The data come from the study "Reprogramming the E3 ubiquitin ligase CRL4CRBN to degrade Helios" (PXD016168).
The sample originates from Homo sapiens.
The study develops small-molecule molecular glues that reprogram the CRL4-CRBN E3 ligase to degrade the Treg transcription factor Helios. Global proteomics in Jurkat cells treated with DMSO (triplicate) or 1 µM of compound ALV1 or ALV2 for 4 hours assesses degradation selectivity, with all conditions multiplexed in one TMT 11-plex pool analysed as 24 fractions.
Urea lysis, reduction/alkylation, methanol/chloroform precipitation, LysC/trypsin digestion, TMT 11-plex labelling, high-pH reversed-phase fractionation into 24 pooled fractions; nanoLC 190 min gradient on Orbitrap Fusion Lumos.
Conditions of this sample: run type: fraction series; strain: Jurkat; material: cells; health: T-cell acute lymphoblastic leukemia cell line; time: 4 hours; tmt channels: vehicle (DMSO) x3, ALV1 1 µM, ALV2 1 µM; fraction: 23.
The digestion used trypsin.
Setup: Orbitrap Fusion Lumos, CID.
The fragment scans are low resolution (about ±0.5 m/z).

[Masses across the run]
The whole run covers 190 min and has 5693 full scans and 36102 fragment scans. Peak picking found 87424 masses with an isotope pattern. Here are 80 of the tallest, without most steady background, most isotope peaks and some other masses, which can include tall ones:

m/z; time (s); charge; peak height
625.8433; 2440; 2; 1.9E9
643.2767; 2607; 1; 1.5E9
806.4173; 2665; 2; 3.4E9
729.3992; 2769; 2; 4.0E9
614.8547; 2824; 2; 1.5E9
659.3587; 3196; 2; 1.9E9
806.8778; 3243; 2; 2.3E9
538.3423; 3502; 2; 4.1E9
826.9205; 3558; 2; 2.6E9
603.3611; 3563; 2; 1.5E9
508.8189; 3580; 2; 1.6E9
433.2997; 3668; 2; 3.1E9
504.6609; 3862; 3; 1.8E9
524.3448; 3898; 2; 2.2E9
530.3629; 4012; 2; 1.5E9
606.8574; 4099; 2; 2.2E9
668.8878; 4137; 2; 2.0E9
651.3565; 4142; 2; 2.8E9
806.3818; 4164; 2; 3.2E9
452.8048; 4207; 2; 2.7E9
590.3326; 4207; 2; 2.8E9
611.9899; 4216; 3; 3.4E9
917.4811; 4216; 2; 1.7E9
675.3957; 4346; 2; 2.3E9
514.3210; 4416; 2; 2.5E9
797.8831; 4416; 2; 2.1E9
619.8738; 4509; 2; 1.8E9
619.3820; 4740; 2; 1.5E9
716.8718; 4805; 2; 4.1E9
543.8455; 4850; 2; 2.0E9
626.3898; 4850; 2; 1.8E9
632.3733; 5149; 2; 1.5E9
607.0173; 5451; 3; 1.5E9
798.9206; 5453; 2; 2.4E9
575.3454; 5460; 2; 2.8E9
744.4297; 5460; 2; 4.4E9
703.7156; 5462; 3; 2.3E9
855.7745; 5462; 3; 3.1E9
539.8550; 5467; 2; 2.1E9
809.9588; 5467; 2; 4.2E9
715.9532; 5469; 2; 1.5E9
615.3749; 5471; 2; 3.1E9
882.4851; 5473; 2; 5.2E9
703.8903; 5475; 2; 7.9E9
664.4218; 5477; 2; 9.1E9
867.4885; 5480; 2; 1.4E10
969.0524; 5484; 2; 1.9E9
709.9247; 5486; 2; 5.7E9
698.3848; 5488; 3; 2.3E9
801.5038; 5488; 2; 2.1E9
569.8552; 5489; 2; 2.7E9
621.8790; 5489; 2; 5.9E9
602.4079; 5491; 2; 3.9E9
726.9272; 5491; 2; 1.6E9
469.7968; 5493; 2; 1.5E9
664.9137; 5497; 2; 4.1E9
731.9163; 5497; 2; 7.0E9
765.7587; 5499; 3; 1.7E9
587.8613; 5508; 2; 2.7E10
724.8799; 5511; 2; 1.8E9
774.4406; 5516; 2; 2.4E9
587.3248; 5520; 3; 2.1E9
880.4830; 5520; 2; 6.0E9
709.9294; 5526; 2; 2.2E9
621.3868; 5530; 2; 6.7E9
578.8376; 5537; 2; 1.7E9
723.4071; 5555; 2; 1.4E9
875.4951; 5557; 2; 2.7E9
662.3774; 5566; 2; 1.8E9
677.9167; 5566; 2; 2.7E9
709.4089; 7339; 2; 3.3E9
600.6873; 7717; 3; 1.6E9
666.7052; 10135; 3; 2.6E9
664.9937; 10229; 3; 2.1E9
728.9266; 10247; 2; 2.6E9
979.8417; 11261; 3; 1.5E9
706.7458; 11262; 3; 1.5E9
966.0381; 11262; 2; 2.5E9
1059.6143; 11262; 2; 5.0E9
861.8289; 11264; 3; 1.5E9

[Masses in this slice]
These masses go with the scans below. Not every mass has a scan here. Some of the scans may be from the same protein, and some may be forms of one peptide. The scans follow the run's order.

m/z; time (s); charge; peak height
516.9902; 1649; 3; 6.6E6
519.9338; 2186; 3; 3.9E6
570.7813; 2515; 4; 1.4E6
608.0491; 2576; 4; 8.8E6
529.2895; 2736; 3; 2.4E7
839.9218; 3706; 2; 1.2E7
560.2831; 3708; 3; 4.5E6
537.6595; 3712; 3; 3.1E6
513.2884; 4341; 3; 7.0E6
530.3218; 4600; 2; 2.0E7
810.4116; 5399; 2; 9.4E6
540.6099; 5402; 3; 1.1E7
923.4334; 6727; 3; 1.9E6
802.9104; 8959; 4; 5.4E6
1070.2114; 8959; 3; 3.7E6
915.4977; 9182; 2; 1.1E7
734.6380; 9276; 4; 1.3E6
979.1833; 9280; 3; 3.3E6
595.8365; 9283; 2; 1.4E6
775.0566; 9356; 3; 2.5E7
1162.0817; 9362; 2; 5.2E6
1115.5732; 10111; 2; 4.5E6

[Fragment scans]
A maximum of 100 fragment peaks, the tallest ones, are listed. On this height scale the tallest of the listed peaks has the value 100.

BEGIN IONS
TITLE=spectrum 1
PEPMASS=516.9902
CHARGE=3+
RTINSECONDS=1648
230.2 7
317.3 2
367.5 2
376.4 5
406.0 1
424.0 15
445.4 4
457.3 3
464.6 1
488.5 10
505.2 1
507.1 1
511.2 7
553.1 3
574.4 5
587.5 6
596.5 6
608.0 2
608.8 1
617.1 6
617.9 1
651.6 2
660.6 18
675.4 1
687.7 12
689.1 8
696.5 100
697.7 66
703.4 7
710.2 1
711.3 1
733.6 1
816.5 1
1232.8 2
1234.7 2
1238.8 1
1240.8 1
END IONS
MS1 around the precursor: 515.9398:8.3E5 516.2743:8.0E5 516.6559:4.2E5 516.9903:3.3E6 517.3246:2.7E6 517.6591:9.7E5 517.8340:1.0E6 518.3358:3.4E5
Fragment annotation: y1 = 376.4, y2 = 733.6, y3 2+ = 424.0, y4 2+ = 488.5, y5 2+ = 553.1, y6 2+ = 617.1, b1 = 317.3, b2 = 445.4, b3 = 574.4, b4 = 703.4, b6 2+ = 587.5, parent-H2O 3+ = 511.2
Suggested sequence: [TMT6plex]-SQEELK[TMT6plex]K[TMT6plex]
Confidence: 0.85
Competing matches: [TMT6plex]-SQEEIK[TMT6plex]K[TMT6plex], probability 0.10
I/L variants: identical fragment masses.
From: CDK5 regulatory subunit-associated protein 2 (CDK5RAP2, Q96SN8) (or a close relative)

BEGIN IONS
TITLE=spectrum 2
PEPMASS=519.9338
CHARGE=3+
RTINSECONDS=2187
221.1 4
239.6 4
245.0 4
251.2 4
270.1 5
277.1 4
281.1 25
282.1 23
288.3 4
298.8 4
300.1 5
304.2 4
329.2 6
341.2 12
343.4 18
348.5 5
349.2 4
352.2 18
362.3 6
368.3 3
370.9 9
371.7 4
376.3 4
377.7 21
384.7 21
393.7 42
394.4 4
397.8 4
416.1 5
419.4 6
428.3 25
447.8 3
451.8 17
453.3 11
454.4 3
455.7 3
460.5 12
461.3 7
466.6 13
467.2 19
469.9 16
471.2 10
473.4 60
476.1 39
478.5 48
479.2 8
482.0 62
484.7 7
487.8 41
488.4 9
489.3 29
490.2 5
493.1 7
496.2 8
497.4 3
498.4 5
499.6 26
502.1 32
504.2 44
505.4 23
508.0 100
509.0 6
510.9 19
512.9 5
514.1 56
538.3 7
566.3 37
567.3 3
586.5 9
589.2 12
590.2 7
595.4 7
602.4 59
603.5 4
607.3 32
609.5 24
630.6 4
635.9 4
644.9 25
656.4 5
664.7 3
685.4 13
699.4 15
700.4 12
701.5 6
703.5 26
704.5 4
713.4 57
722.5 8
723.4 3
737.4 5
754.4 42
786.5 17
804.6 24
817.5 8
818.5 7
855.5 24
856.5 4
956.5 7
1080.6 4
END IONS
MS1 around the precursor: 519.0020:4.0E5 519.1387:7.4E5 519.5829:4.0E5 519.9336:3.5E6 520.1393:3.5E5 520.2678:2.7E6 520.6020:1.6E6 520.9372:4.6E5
Fragment annotation: y2 = 270.1, y3 = 341.2, y5 = 607.3, y6 = 754.4, y6 2+ = 377.7, y7 = 855.5, y7 2+ = 428.3, y8 = 956.5, b3 = 489.3, b4 = 602.4, b5 = 703.5, b6 = 804.6, b8 = 1080.6, b9 2+ = 609.5, b10 2+ = 644.9, b11 2+ = 713.4, y5-H2O = 589.2, b5-H2O = 685.4, b6-H2O = 786.5, b6-H2O 2+ = 393.7, b11 3+ or b7 2+ = 476.1, y4 or y8 2+ = 478.5, parent-H2O 3+ = 514.1, b3 iso1 = 490.2, b4 iso1 = 603.5, b5 iso1 = 704.5, y7 iso1 = 856.5
Suggested sequence: [TMT6plex]-TGTITTFEHAHN
Confidence: 0.99
Competing matches: none in contention
From: Elongation factor 2 (EEF2, P13639)

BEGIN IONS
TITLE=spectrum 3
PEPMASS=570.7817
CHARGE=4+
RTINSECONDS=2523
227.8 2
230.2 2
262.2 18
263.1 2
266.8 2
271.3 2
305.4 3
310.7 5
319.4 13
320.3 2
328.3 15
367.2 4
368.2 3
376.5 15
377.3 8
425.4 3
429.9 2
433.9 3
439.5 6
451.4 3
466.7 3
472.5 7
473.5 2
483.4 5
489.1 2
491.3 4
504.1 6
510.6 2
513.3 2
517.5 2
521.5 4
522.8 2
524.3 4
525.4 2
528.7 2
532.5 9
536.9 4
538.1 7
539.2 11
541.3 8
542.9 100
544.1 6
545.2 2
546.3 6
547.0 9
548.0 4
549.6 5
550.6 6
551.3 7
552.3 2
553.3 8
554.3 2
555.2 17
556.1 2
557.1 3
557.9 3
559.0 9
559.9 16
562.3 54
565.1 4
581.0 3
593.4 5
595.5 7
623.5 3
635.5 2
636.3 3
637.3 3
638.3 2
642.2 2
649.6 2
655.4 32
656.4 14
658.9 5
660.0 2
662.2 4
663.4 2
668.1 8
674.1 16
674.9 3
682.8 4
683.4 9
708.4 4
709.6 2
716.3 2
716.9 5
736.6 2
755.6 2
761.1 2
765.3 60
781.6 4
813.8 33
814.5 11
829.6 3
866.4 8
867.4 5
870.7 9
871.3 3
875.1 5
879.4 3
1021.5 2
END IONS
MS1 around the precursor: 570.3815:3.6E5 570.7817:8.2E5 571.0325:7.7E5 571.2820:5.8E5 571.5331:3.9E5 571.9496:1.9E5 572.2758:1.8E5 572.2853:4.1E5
Fragment annotation: y2 = 262.2, y4 = 524.3, y7 = 866.4, y13 2+ = 765.3, y14 2+ = 813.8, b1 = 367.2, b3 = 541.3, b4 = 655.4, b4 2+ = 328.3, b13 3+ = 553.3, b16 3+ = 674.1, y14 3+ or y9-H2O 2+ = 542.9, y15 2+ or b14-NH3 2+ = 870.7, b4 iso1 = 656.4, y7 iso1 = 867.4
Suggested sequence: [TMT6plex]-HSSNPPLESHVGWVM[Oxidation]DSR
Confidence: 0.99
Competing matches: none in contention
From: La-related protein 1 (LARP1, Q6PKG0)

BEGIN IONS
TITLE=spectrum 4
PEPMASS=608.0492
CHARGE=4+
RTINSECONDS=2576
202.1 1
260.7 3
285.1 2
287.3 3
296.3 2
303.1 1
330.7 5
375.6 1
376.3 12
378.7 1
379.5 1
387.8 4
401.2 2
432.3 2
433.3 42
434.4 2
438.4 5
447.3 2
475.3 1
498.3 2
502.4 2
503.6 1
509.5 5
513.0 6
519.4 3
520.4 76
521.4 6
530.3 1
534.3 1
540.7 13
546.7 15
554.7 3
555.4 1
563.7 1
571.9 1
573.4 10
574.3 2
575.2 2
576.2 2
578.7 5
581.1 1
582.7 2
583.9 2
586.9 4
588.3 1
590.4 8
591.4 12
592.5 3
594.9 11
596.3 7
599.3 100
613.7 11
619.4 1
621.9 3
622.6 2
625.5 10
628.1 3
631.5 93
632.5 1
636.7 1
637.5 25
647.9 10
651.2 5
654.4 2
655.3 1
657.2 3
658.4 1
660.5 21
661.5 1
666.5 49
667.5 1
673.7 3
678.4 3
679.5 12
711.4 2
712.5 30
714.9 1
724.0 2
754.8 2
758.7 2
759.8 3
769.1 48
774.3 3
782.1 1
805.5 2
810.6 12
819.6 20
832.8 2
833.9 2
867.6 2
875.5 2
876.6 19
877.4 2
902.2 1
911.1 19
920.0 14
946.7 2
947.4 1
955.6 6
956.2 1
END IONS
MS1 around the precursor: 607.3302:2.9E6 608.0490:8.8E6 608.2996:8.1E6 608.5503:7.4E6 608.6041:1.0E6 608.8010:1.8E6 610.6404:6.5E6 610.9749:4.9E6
Fragment annotation: y1 = 376.3, y2 = 433.3, y3 = 520.4, y3 2+ = 260.7, y4 = 591.4, y5 = 678.4, y7 2+ = 447.3, b10 2+ = 590.4, b11 2+ = 647.9, b12 2+ = 712.5, b13 2+ = 769.1, b14 2+ = 819.6, b14 3+ = 546.7, b15 2+ = 876.6, b16 2+ = 920.0, b16 3+ = 613.7, b17 2+ = 955.6, b17 3+ = 637.5, b18 3+ = 666.5, y3-H2O = 502.4, y4-H2O = 573.4, y5-H2O = 660.5, b14-H2O 2+ = 810.6, b16-H2O 2+ = 911.1, y2 iso1 = 434.4, y3 iso1 = 521.4, y4-H2O iso1 = 574.3, y4 iso1 = 592.5, y5-H2O iso1 = 661.5
Suggested sequence: HAEQERDELADEITNSASGK[TMT6plex]
Confidence: 0.99
Competing matches: none in contention
From: Myosin-10 (MYH10, P35580)

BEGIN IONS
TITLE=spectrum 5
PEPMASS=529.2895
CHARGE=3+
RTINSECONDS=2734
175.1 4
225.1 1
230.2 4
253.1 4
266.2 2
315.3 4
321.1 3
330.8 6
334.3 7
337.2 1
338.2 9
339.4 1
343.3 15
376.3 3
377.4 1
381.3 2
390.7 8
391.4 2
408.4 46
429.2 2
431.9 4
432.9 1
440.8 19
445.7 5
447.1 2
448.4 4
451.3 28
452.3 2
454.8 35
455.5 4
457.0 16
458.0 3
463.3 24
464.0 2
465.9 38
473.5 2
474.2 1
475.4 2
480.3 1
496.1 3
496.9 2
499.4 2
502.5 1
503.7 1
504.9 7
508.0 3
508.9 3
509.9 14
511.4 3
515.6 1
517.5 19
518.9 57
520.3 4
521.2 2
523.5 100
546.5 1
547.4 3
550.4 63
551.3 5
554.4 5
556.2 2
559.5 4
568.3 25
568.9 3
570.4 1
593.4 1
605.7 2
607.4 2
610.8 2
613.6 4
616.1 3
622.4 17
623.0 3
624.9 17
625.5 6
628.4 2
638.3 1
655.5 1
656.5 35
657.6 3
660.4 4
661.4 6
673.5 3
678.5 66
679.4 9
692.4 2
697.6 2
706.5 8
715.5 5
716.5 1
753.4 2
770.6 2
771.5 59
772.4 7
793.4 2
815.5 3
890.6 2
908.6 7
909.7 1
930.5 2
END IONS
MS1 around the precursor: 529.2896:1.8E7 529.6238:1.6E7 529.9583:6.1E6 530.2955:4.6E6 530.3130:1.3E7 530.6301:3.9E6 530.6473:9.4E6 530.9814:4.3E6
Fragment annotation: y1 = 175.1, y2 = 338.2, y3 = 451.3, y4 = 550.4, y5 = 678.5, y6 = 815.5, y6 2+ = 408.4, y7 2+ = 465.9, y10 2+ = 622.4, b1 = 343.3, b4 = 656.5, b5 = 771.5, b6 = 908.6, b6 2+ = 454.8, b7 2+ = 518.9, b8 2+ = 568.3, b9 2+ = 624.9, b10 2+ = 706.5, y7-H2O 2+ = 457.0, b7-H2O 2+ = 509.9, a1 = 315.3, parent-H2O 3+ = 523.5, y3 iso1 = 452.3, y4 iso1 = 551.3, b4 iso1 = 657.6, y5 iso1 = 679.4, b5 iso1 = 772.4, b6 iso1 = 909.7
Suggested sequence: [TMT6plex]-IPSEDHQVLYR
Confidence: 0.99
Competing matches: none in contention
From: Superkiller complex protein 3 (SKIC3, Q6PGP7)

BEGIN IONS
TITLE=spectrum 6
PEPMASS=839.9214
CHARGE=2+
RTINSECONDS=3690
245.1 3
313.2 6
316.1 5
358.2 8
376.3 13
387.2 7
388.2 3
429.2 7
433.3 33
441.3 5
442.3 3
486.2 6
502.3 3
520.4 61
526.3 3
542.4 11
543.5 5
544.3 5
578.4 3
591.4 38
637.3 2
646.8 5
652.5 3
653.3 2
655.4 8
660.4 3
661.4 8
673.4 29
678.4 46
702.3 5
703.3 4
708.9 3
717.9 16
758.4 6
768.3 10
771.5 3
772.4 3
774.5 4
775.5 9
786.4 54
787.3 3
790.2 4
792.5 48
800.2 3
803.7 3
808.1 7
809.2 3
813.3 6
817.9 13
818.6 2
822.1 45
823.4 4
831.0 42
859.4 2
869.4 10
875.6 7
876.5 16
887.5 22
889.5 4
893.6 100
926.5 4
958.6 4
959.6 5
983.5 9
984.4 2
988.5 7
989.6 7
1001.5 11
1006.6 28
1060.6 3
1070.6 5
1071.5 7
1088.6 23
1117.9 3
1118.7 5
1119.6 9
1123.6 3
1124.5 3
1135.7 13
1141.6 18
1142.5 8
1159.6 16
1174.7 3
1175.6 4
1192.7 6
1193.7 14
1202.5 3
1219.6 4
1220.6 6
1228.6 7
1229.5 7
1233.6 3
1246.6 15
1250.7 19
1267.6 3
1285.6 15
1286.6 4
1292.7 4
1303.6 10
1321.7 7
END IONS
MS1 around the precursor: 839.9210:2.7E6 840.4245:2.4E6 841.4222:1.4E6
Relative to scan 4, the neutral mass is about 750.34 Da lighter. The peaks in common include scan 4's y1, y2, y3, y4 and y5.
Fragment annotation: y1 = 376.3, y2 = 433.3, y3 = 520.4, y4 = 591.4, y5 = 678.4, y6 = 792.5, y7 = 893.6, y8 = 1006.6, y9 = 1135.7, y10 = 1250.7, y11 = 1321.7, y12 2+ = 717.9, b2 = 245.1, b3 = 358.2, b4 = 429.2, b5 = 544.3, b6 = 673.4, b7 = 786.4, b8 = 887.5, b9 = 1001.5, b10 = 1088.6, b11 = 1159.6, b12 = 1246.6, b13 = 1303.6, y5-H2O = 660.4, y6-H2O = 774.5, y6-NH3 = 775.5, y7-H2O = 875.6, y7-NH3 = 876.5, y8-H2O = 988.5, y8-NH3 = 989.6, y9-NH3 = 1118.7, b5-H2O = 526.3, b6-H2O = 655.4, b7-H2O = 768.3, b8-H2O = 869.4, b9-H2O = 983.5, b10-H2O = 1070.6, b10-NH3 = 1071.5, b11-H2O = 1141.6, b12-H2O = 1228.6, b12-NH3 = 1229.5, b13-H2O = 1285.6, a7 = 758.4, a8 = 859.4, y5-NH3 or y11 2+ = 661.4, parent-H2O 2+ = 831.0, b7 iso1 = 787.3
Suggested sequence: DELADEITNSASGK[TMT6plex]
Confidence: 0.99
Competing matches: none in contention
From: Myosin-10 (MYH10, P35580)

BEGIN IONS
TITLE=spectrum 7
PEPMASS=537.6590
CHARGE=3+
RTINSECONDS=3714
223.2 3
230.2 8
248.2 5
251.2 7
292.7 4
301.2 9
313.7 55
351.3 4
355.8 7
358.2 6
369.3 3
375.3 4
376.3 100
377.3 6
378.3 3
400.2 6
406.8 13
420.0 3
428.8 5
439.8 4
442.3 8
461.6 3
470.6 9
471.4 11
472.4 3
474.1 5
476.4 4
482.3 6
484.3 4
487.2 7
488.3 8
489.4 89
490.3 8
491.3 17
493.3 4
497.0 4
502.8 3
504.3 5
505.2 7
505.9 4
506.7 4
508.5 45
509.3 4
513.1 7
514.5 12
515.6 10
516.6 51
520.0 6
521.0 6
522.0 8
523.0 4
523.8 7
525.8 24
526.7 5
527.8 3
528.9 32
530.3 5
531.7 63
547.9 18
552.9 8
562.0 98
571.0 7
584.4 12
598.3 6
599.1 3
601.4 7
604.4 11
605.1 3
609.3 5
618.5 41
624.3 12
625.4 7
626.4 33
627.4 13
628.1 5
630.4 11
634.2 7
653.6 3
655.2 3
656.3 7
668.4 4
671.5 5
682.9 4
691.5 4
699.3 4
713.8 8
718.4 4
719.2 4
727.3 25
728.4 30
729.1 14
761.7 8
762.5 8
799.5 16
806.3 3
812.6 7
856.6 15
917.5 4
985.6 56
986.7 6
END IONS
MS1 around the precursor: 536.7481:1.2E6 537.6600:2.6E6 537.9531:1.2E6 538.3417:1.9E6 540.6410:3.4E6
Fragment annotation: y1 = 376.3, y2 = 489.4, y3 = 626.4, y3 2+ = 313.7, y5 = 812.6, y5 2+ = 406.8, y6 2+ = 442.3, y7 2+ = 470.6, y8 2+ = 514.5, b3 = 584.4, b4 = 671.5, b5 = 728.4, b6 = 799.5, b7 = 856.6, b8 = 985.6, b9 2+ = 562.0, b10 2+ = 618.5, b9-H2O 2+ = 552.9, b2 or y2-H2O = 471.4, parent-H2O 3+ = 531.7, y1 iso1 = 377.3, y2 iso1 = 490.3, b8 iso1 = 986.7
Suggested sequence: [TMT6plex]-QLLSGAGEHLK[TMT6plex]
Confidence: 0.99
Competing matches: none in contention
From: Myosin-10 (MYH10, P35580)

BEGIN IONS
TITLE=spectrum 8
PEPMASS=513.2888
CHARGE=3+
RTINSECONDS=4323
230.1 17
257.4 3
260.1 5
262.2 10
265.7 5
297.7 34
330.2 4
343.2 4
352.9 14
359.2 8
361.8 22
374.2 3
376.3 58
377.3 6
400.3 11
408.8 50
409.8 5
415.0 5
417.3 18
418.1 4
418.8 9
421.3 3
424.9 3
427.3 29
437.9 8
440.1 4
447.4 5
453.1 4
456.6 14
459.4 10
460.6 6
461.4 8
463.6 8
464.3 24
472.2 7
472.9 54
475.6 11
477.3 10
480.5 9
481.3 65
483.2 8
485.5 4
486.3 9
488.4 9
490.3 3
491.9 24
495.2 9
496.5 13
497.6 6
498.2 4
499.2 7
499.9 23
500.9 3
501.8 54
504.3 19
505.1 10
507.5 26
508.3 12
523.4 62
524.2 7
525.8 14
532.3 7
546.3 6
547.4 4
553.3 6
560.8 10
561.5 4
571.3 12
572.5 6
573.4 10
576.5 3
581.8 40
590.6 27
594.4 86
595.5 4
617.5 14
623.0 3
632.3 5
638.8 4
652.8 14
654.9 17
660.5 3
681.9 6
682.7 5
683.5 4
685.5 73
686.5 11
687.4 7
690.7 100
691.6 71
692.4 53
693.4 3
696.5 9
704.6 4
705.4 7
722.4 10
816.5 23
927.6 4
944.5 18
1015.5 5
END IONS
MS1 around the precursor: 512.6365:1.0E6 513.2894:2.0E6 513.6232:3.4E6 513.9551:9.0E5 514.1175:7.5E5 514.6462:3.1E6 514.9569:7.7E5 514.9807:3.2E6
Fragment annotation: y1 = 376.3, y2 = 523.4, y2 2+ = 262.2, y3 = 594.4, y3 2+ = 297.7, y4 = 722.4, y4 2+ = 361.8, y5 2+ = 427.3, b3 = 571.3, b4 = 685.5, b5 = 816.5, b5 2+ = 408.8, b6 = 944.5, b6 2+ = 472.9, b7 = 1015.5, b8 2+ = 581.8, parent-H2O 3+ = 507.5, y1 iso1 = 377.3, y2 iso1 = 524.2, b3 iso1 = 572.5, y3 iso1 = 595.5, b4 iso1 = 686.5
Suggested sequence: [TMT6plex]-LEVNMQAM[Oxidation]K[TMT6plex]
Confidence: 0.99
Competing matches: none in contention
From: Myosin-10 (MYH10, P35580)

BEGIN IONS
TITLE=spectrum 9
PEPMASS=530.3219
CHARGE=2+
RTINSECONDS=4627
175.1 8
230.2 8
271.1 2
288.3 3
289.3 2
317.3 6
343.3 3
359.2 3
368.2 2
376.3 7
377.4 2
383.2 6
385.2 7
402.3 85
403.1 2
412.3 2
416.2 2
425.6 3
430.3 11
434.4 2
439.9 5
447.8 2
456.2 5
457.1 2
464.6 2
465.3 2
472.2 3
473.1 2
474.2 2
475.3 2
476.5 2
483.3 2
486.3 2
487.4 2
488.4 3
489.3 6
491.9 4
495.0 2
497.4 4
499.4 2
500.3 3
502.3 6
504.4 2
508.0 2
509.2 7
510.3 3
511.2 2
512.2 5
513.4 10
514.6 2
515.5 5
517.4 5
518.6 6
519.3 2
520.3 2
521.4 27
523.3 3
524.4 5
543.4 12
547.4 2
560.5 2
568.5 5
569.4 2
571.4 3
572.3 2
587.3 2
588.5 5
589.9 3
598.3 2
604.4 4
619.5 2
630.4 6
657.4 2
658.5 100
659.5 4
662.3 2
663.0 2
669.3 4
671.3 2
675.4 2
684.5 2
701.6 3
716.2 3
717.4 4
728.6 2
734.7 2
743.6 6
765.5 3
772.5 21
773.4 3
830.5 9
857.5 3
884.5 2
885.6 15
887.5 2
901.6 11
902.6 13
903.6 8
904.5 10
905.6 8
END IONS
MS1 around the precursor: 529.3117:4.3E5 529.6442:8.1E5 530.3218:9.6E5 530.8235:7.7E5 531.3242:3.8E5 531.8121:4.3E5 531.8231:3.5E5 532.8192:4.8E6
Fragment annotation: y1 = 175.1, y2 = 288.3, y3 = 402.3, y4 = 517.4, y6 = 743.6, b1 = 317.3, b2 = 430.3, b3 = 543.4, b4 = 658.5, b5 = 772.5, b6 = 885.6, y4-NH3 = 500.3, a3 = 515.5, parent-H2O 2+ = 521.4, y3 iso1 = 403.1, b4 iso1 = 659.5, b5 iso1 = 773.4
Suggested sequence: [TMT6plex]-SLLDNLR
Confidence: 0.85
Competing matches: something else, probability 0.15
From: Box C/D snoRNA protein 1 (ZNHIT6, Q9NWK9)

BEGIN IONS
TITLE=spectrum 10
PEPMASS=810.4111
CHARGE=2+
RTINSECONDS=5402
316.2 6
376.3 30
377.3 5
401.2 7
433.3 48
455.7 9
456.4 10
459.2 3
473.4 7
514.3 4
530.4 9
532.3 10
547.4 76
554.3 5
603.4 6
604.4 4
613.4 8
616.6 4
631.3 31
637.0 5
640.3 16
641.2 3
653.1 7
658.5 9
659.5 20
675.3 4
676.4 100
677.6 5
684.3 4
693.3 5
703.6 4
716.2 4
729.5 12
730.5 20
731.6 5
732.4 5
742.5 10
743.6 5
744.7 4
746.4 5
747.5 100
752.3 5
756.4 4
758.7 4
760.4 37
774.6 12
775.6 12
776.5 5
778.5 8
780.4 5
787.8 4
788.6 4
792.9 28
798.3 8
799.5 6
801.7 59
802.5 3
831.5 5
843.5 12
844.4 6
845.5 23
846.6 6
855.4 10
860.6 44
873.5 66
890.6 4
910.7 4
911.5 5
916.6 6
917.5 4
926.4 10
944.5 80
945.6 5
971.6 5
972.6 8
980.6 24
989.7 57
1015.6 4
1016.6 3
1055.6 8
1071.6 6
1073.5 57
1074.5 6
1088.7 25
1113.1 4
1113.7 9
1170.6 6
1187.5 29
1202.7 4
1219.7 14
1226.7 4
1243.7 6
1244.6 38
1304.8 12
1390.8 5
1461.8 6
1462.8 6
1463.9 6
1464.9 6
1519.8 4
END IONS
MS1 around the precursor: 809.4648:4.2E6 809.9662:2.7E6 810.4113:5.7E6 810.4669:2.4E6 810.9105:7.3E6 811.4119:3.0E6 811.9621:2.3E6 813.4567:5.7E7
Fragment annotation: y1 = 376.3, y2 = 433.3, y3 = 547.4, y4 = 676.4, y5 = 747.5, y6 = 860.6, y7 = 989.7, y8 = 1088.7, y9 = 1219.7, b4 = 401.2, b5 = 532.3, b6 = 631.3, b7 = 760.4, b8 = 873.5, b9 = 944.5, b10 = 1073.5, b11 = 1187.5, b12 = 1244.6, y3-NH3 = 530.4, y4-H2O = 658.5, y5-H2O = 729.5, y5-NH3 = 730.5, y6-NH3 = 843.5, y7-H2O = 971.6, y7-NH3 = 972.6, y8-NH3 = 1071.6, y9-NH3 = 1202.7, b5-H2O = 514.3, b6-H2O = 613.4, b7-H2O = 742.5, b8-H2O = 855.4, b9-H2O = 926.4, b10-H2O = 1055.6, b11-NH3 = 1170.6, a6 = 603.4, a8 = 845.5, parent-H2O 2+ = 801.7, y1 iso1 = 377.3, y4 iso1 = 677.6, y5-NH3 iso1 = 731.6, b7-H2O iso1 = 743.6, y6-NH3 iso1 = 844.4, b9 iso1 = 945.6, b10 iso1 = 1074.5
Suggested sequence: GDEVMVELAENGK[TMT6plex]
Confidence: 0.99
Competing matches: none in contention
From: Myosin-10 (MYH10, P35580)

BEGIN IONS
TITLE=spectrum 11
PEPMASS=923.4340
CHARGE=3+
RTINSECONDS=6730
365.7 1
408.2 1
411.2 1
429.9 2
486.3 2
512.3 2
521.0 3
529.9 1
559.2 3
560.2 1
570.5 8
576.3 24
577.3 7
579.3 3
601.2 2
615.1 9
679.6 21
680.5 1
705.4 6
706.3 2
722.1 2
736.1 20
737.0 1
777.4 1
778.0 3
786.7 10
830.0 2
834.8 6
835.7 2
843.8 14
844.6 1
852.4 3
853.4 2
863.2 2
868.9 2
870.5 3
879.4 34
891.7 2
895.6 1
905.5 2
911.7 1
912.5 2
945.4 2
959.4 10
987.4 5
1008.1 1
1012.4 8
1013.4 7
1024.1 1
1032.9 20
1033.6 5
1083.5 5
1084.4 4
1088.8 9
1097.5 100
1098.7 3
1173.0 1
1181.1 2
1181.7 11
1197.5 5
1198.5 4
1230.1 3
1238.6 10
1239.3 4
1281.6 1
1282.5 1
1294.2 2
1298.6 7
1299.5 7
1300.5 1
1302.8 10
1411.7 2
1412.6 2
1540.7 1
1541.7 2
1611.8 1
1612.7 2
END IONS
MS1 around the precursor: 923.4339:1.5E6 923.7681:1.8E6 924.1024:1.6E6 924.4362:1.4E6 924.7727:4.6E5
Fragment annotation: y5 = 576.3, y6 = 705.4, y7 = 852.4, y8 = 1012.4, y9 = 1083.5, y10 = 1197.5, y11 = 1298.6, y12 = 1411.7, y13 = 1540.7, b5 2+ = 429.9, b8 2+ = 579.3, b9 2+ = 615.1, b10 2+ = 679.6, b11 2+ = 736.1, b12 2+ = 786.7, b13 2+ = 843.8, b14 2+ = 879.4, b15 2+ = 959.4, b16 2+ = 1032.9, b17 2+ = 1097.5, b19 2+ = 1181.1, b20 2+ = 1238.6, y5-NH3 = 559.2, y5-NH3 iso1 = 560.2, y5 iso1 = 577.3, y6 iso1 = 706.3, y7 iso1 = 853.4, y9 iso1 = 1084.4, y10 iso1 = 1198.5, y11 iso1 = 1299.5, y12 iso1 = 1412.6
Suggested sequence: [TMT6plex]-AYHEQLSVAEITNAC[Carbamidomethyl]FEPANQM[Oxidation]
Confidence: 0.99
Competing matches: none in contention
From: Tubulin alpha-1B chain (TUBA1B, P68363) (or a close relative)

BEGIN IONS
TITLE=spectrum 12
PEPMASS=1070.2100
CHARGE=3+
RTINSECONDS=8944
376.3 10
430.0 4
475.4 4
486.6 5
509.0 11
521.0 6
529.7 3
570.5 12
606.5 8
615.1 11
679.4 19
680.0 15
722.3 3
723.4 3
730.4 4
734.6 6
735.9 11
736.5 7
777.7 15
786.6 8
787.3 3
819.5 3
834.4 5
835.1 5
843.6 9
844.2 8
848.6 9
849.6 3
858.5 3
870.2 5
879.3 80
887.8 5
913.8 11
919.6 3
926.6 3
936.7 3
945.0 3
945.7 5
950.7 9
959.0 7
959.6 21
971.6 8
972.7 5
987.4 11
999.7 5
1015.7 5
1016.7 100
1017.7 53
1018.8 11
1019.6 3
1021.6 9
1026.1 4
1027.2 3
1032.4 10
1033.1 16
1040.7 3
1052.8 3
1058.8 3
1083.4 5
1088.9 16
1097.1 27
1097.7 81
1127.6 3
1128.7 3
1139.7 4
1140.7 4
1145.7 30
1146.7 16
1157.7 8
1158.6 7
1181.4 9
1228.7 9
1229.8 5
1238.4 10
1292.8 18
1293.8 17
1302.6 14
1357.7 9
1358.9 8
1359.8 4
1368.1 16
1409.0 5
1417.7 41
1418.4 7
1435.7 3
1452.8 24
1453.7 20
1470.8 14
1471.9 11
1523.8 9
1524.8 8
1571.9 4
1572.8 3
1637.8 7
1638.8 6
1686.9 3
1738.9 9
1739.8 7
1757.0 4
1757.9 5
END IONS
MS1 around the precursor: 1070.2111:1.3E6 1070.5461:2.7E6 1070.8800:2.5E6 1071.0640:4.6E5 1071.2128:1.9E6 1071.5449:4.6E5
Against scan 11, this peptide measures about 440.33 Da heavier. The peaks in common include that scan's b12 2+, b13 2+, b14 2+, b15 2+, b16 2+, b17 2+, b19 2+ and b20 2+. Shifted by that mass: scan 11's y5 to 1016.7 (y7 here), y6 to 1145.7 (y8 here), y7 to 1292.8 (y9 here), y8 to 1452.8 (y10 here), y9 to 1523.8 (y11 here).
Fragment annotation: y1 = 376.3, y2 = 475.4, y3 = 606.5, y4 = 734.6, y5 = 848.6, y6 = 919.6, y7 = 1016.7, y7 2+ = 509.0, y8 = 1145.7, y9 = 1292.8, y10 = 1452.8, y11 = 1523.8, y12 = 1637.8, y12 2+ = 819.5, y13 = 1738.9, y14 2+ = 926.6, b4 = 730.4, b5 = 858.5, b5 2+ = 430.0, b6 = 971.6, b8 = 1157.7, b9 = 1228.7, b9 2+ = 615.1, b10 = 1357.7, b10 2+ = 679.4, b11 = 1470.8, b11 2+ = 735.9, b12 = 1571.9, b12 2+ = 786.6, b13 2+ = 843.6, b14 = 1757.0, b14 2+ = 879.3, b15 2+ = 959.0, b16 2+ = 1032.4, b17 2+ = 1097.1, b19 2+ = 1181.4, b20 2+ = 1238.4, b22 2+ = 1368.1, b23 2+ = 1417.7, y7-NH3 = 999.7, y8-H2O = 1127.6, y8-NH3 = 1128.7, b7-H2O = 1040.7, b8-H2O = 1139.7, b12-H2O 2+ = 777.7, y5 iso1 = 849.6, b6 iso1 = 972.7, y7 iso1 = 1017.7, y8 iso1 = 1146.7, b8 iso1 = 1158.6, b9 iso1 = 1229.8, y9 iso1 = 1293.8, b10 iso1 = 1358.9, y10 iso1 = 1453.7, b11 iso1 = 1471.9, y11 iso1 = 1524.8, b12 iso1 = 1572.8, y12 iso1 = 1638.8, y13 iso1 = 1739.8, b14 iso1 = 1757.9
Suggested sequence: [TMT6plex]-AYHEQLSVAEITNAC[Carbamidomethyl]FEPANQMVK[TMT6plex]
Confidence: 0.99
Competing matches: none in contention
From: Tubulin alpha-1B chain (TUBA1B, P68363) (or a close relative)

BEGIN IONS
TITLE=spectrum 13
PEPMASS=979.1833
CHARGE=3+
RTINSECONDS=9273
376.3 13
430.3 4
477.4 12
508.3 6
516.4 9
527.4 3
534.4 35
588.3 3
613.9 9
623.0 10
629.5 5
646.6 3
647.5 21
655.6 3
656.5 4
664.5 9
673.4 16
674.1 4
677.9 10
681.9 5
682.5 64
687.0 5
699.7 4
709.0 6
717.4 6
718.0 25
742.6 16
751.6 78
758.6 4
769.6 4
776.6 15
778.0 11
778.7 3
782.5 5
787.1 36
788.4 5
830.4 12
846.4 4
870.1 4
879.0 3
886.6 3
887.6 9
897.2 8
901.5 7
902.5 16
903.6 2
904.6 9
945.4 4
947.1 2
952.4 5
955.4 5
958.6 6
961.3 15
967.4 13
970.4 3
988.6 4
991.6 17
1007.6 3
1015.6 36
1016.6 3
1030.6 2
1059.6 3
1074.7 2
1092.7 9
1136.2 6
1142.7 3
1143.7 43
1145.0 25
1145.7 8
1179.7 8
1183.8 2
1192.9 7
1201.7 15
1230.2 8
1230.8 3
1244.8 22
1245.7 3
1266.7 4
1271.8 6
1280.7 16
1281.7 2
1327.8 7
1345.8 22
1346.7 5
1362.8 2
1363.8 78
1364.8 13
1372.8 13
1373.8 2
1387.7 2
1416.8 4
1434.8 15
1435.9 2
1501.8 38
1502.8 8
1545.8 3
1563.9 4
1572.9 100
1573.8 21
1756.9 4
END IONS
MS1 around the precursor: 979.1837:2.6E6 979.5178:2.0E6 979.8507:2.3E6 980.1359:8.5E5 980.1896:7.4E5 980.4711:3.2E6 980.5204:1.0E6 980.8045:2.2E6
Fragment annotation: y1 = 376.3, y2 = 477.4, y3 = 534.4, y4 = 647.5, y5 = 776.6, y6 = 904.6, y7 = 991.6, y8 = 1092.7, y9 = 1179.7, y10 = 1266.7, y11 = 1363.8, y11 2+ = 682.5, y12 = 1434.8, y12 2+ = 718.0, y13 = 1563.9, y13 2+ = 782.5, y14 2+ = 846.4, y15 2+ = 897.2, y16 2+ = 961.3, b3 = 527.4, b4 = 656.5, b6 = 902.5, b7 = 1015.6, b8 = 1143.7, b9 = 1244.8, b9 2+ = 623.0, b10 = 1372.8, b11 = 1501.8, b11 2+ = 751.6, b12 = 1572.9, b12 2+ = 787.1, b14 = 1756.9, b14 2+ = 879.0, b19 2+ = 1145.0, b20 2+ = 1201.7, b21 2+ = 1230.2, b22 2+ = 1280.7, y3-H2O = 516.4, y4-H2O = 629.5, y5-H2O = 758.6, y6-H2O = 886.6, y6-NH3 = 887.6, y8-H2O = 1074.7, y11-H2O = 1345.8, y11-H2O 2+ = 673.4, y12-H2O = 1416.8, b5-H2O = 769.6, b11-H2O 2+ = 742.6, b12-H2O 2+ = 778.0, b17-H2O 2+ = 1007.6, b22-H2O 2+ = 1271.8, b6 iso1 = 903.6, b9 iso1 = 1245.7, y11 iso1 = 1364.8, b10 iso1 = 1373.8, y12 iso1 = 1435.9, b11 iso1 = 1502.8, b12 iso1 = 1573.8
Suggested sequence: [TMT6plex]-LLAEMDIQTQEAPSSTSQELGTK[TMT6plex]
Confidence: 0.99
Competing matches: none in contention
From: CDK5 regulatory subunit-associated protein 2 (CDK5RAP2, Q96SN8)

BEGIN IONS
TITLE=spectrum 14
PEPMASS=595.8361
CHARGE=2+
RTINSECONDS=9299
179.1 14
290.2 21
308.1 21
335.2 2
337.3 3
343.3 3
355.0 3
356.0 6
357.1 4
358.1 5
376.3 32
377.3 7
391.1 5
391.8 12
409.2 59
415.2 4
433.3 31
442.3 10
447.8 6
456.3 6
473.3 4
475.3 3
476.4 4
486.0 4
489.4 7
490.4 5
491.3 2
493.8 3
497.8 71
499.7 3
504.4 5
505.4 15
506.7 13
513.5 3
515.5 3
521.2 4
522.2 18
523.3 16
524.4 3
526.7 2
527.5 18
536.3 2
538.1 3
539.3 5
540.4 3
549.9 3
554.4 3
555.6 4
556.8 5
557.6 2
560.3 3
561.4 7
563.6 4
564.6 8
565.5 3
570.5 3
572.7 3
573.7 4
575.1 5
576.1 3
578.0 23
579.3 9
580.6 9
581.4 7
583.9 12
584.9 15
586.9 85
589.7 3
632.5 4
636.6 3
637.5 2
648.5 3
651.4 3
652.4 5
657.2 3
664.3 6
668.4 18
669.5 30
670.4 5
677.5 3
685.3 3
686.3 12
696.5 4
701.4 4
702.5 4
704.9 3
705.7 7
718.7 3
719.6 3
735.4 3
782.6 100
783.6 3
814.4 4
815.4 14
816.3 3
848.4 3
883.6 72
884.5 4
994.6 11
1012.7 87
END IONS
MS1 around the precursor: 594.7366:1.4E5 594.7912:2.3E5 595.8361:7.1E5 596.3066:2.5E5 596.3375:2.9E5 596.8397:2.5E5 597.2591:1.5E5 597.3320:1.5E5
Fragment annotation: y1 = 179.1, y2 = 308.1, y3 = 409.2, y4 = 522.2, y6 = 664.3, y7 = 735.4, y8 = 848.4, b1 = 343.3, b2 = 456.3, b3 = 527.5, b5 = 669.5, b6 = 782.6, b7 = 883.6, b8 = 1012.7, y2-H2O = 290.2, b8-H2O = 994.6, parent-H2O 2+ = 586.9, b5 iso1 = 670.4, b6 iso1 = 783.6, b7 iso1 = 884.5
Suggested sequence: [TMT6plex]-ILAAALTEC[Carbamidomethyl]
Confidence: 0.99
Competing matches: none in contention
From: Ran GTPase-activating protein 1 (RANGAP1, P46060)

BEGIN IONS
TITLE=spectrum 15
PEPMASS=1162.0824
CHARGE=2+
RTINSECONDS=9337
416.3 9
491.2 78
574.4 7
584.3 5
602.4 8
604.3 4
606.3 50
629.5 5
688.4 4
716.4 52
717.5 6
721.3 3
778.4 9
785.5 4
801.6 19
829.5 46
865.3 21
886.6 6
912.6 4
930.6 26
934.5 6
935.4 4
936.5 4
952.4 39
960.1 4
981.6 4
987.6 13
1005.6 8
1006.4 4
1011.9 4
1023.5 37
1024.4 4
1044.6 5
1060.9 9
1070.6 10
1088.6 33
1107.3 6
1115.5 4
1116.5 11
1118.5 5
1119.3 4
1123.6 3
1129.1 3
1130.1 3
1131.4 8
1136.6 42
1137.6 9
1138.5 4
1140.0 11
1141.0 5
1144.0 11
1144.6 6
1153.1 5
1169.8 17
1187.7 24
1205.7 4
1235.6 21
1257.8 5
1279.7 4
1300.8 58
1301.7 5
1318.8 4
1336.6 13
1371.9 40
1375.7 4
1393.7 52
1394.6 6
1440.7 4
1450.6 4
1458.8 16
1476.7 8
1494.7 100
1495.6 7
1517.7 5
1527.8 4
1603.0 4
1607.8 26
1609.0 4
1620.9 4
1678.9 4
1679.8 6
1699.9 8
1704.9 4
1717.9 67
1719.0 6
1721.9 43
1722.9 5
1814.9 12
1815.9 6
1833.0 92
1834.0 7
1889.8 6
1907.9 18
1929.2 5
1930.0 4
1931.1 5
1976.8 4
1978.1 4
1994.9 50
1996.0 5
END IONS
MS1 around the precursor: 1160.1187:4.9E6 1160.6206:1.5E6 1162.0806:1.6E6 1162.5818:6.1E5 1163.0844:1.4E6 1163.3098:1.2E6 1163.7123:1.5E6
Fragment annotation: y4 = 491.2, y5 = 606.3, y6 = 721.3, y7 = 778.4, y8 = 865.3, y9 = 952.4, y10 = 1023.5, y11 = 1136.6, y12 = 1235.6, y13 = 1336.6, y14 = 1393.7, y15 = 1494.7, y16 = 1607.8, y17 = 1721.9, y18 = 1907.9, y19 = 1994.9, b2 = 416.3, b3 = 602.4, b4 = 716.4, b5 = 829.5, b6 = 930.6, b7 = 987.6, b8 = 1088.6, b9 = 1187.7, b10 = 1300.8, b11 = 1371.9, b12 = 1458.8, b14 = 1603.0, b15 = 1717.9, b16 = 1833.0, y9-H2O = 934.5, y11-H2O = 1118.5, y14-H2O = 1375.7, y15-H2O = 1476.7, y17-NH3 = 1704.9, b6-H2O = 912.6, b8-H2O = 1070.6, b9-H2O = 1169.8, b13-H2O = 1527.8, b15-H2O = 1699.9, b16-H2O = 1814.9, a3 = 574.4, a4 = 688.4, a5 = 801.6, parent-H2O 2+ = 1153.1, b4 iso1 = 717.5, y10 iso1 = 1024.4, y11 iso1 = 1137.6, b10 iso1 = 1301.7, y14 iso1 = 1394.6, y15 iso1 = 1495.6, y16 iso1 = 1609.0, b15 iso1 = 1719.0, y17 iso1 = 1722.9, b16 iso1 = 1834.0, y19 iso1 = 1996.0
Suggested sequence: [TMT6plex]-VSWNITGTVLASSGDDGC[Carbamidomethyl]VR
Confidence: 0.99
Competing matches: none in contention
From: Nucleoporin SEH1 (SEH1L, Q96EE3)

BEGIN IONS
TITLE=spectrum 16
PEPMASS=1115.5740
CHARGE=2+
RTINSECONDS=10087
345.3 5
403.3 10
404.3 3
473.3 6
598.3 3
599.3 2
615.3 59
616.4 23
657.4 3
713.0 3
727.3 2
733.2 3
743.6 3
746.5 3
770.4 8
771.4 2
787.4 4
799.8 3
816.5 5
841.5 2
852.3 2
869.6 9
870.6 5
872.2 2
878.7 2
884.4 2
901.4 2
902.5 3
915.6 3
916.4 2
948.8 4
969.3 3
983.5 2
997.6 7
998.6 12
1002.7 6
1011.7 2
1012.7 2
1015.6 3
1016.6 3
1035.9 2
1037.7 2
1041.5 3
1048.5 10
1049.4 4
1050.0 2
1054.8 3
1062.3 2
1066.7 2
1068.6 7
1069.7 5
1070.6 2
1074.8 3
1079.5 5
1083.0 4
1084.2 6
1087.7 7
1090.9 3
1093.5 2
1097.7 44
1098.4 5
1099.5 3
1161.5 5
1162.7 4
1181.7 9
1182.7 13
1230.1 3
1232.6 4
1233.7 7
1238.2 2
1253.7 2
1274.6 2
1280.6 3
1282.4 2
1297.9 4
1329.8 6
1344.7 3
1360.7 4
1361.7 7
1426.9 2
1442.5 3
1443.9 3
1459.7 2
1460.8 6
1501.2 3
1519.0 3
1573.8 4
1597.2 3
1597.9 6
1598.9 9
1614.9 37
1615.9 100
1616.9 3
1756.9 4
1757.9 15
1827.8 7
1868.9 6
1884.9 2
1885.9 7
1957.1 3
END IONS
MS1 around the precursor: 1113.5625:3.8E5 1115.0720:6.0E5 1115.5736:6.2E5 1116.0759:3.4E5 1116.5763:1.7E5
Fragment annotation: y3 = 403.3, y5 = 615.3, y7 = 787.4, y8 = 901.4, y9 = 1048.5, y10 = 1161.5, y11 = 1232.6, y12 = 1361.7, y13 = 1460.8, y14 = 1573.8, y16 = 1757.9, y17 = 1885.9, b1 = 345.3, b2 = 473.3, b4 = 657.4, b5 = 770.4, b6 = 869.6, b7 = 998.6, b9 = 1182.7, b10 = 1329.8, b11 = 1443.9, b13 = 1615.9, b15 = 1827.8, b16 = 1957.1, y5-NH3 = 598.3, y8-NH3 = 884.4, y12-NH3 = 1344.7, y17-NH3 = 1868.9, b11-NH3 = 1426.9, b13-H2O = 1597.9, b13-NH3 = 1598.9, a6 = 841.5, y3 iso1 = 404.3, y5 iso1 = 616.4, b5 iso1 = 771.4, b6 iso1 = 870.6, y9 iso1 = 1049.4, y10 iso1 = 1162.7, b13 iso1 = 1616.9
Suggested sequence: [TMT6plex]-DQPSLVQ[Deamidated]AIFNGDPDEVR
Confidence: 0.85
Competing matches: something else, probability 0.15
From: Serine/threonine-protein phosphatase 6 regulatory ankyrin repeat subunit A (ANKRD28, O15084)

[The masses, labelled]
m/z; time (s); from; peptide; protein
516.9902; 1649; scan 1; [TMT6plex]-SQEELK[TMT6plex]K[TMT6plex]; CDK5RAP2 (or a close relative)
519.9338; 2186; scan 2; [TMT6plex]-TGTITTFEHAHN; EEF2
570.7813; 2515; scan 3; [TMT6plex]-HSSNPPLESHVGWVM[Oxidation]DSR; LARP1
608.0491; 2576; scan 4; HAEQERDELADEITNSASGK[TMT6plex]; MYH10
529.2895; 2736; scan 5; [TMT6plex]-IPSEDHQVLYR; SKIC3
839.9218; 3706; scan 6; DELADEITNSASGK[TMT6plex]; MYH10
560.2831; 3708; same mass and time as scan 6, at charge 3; DELADEITNSASGK[TMT6plex]; MYH10
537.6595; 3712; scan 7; [TMT6plex]-QLLSGAGEHLK[TMT6plex]; MYH10
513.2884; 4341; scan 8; [TMT6plex]-LEVNMQAM[Oxidation]K[TMT6plex]; MYH10
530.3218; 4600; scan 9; [TMT6plex]-SLLDNLR; ZNHIT6
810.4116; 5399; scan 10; GDEVMVELAENGK[TMT6plex]; MYH10
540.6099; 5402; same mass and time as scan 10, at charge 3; GDEVMVELAENGK[TMT6plex]; MYH10
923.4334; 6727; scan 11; [TMT6plex]-AYHEQLSVAEITNAC[Carbamidomethyl]FEPANQM[Oxidation]; TUBA1B (or a close relative)
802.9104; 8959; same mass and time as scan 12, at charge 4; [TMT6plex]-AYHEQLSVAEITNAC[Carbamidomethyl]FEPANQMVK[TMT6plex]; TUBA1B (or a close relative)
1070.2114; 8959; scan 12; [TMT6plex]-AYHEQLSVAEITNAC[Carbamidomethyl]FEPANQMVK[TMT6plex]; TUBA1B (or a close relative)
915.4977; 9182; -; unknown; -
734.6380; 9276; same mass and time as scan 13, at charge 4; [TMT6plex]-LLAEMDIQTQEAPSSTSQELGTK[TMT6plex]; CDK5RAP2
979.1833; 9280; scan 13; [TMT6plex]-LLAEMDIQTQEAPSSTSQELGTK[TMT6plex]; CDK5RAP2
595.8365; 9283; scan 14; [TMT6plex]-ILAAALTEC[Carbamidomethyl]; RANGAP1
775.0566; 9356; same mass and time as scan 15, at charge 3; [TMT6plex]-VSWNITGTVLASSGDDGC[Carbamidomethyl]VR; SEH1L
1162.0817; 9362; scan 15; [TMT6plex]-VSWNITGTVLASSGDDGC[Carbamidomethyl]VR; SEH1L
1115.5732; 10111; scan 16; [TMT6plex]-DQPSLVQ[Deamidated]AIFNGDPDEVR; ANKRD28

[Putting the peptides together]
- Scans 1 and 13: 2 peptides of CDK5 regulatory subunit-associated protein 2 (CDK5RAP2, Q96SN8). These scans cover residues 649-655 and 1747-1769 of its 1893 residues. 1 of the peptides could also come from a close relative.
- Scans 4, 6, 7, 8 and 10: 5 peptides of Myosin-10 (MYH10, P35580). These scans cover residues 55-67, 286-296, 1565-1573 and 1705-1724 of its 1976 residues.
- Scans 11 and 12: 2 peptides of Tubulin alpha-1B chain (TUBA1B, P68363). These scans cover residues 281-304 of its 451 residues. Each could also come from a close relative.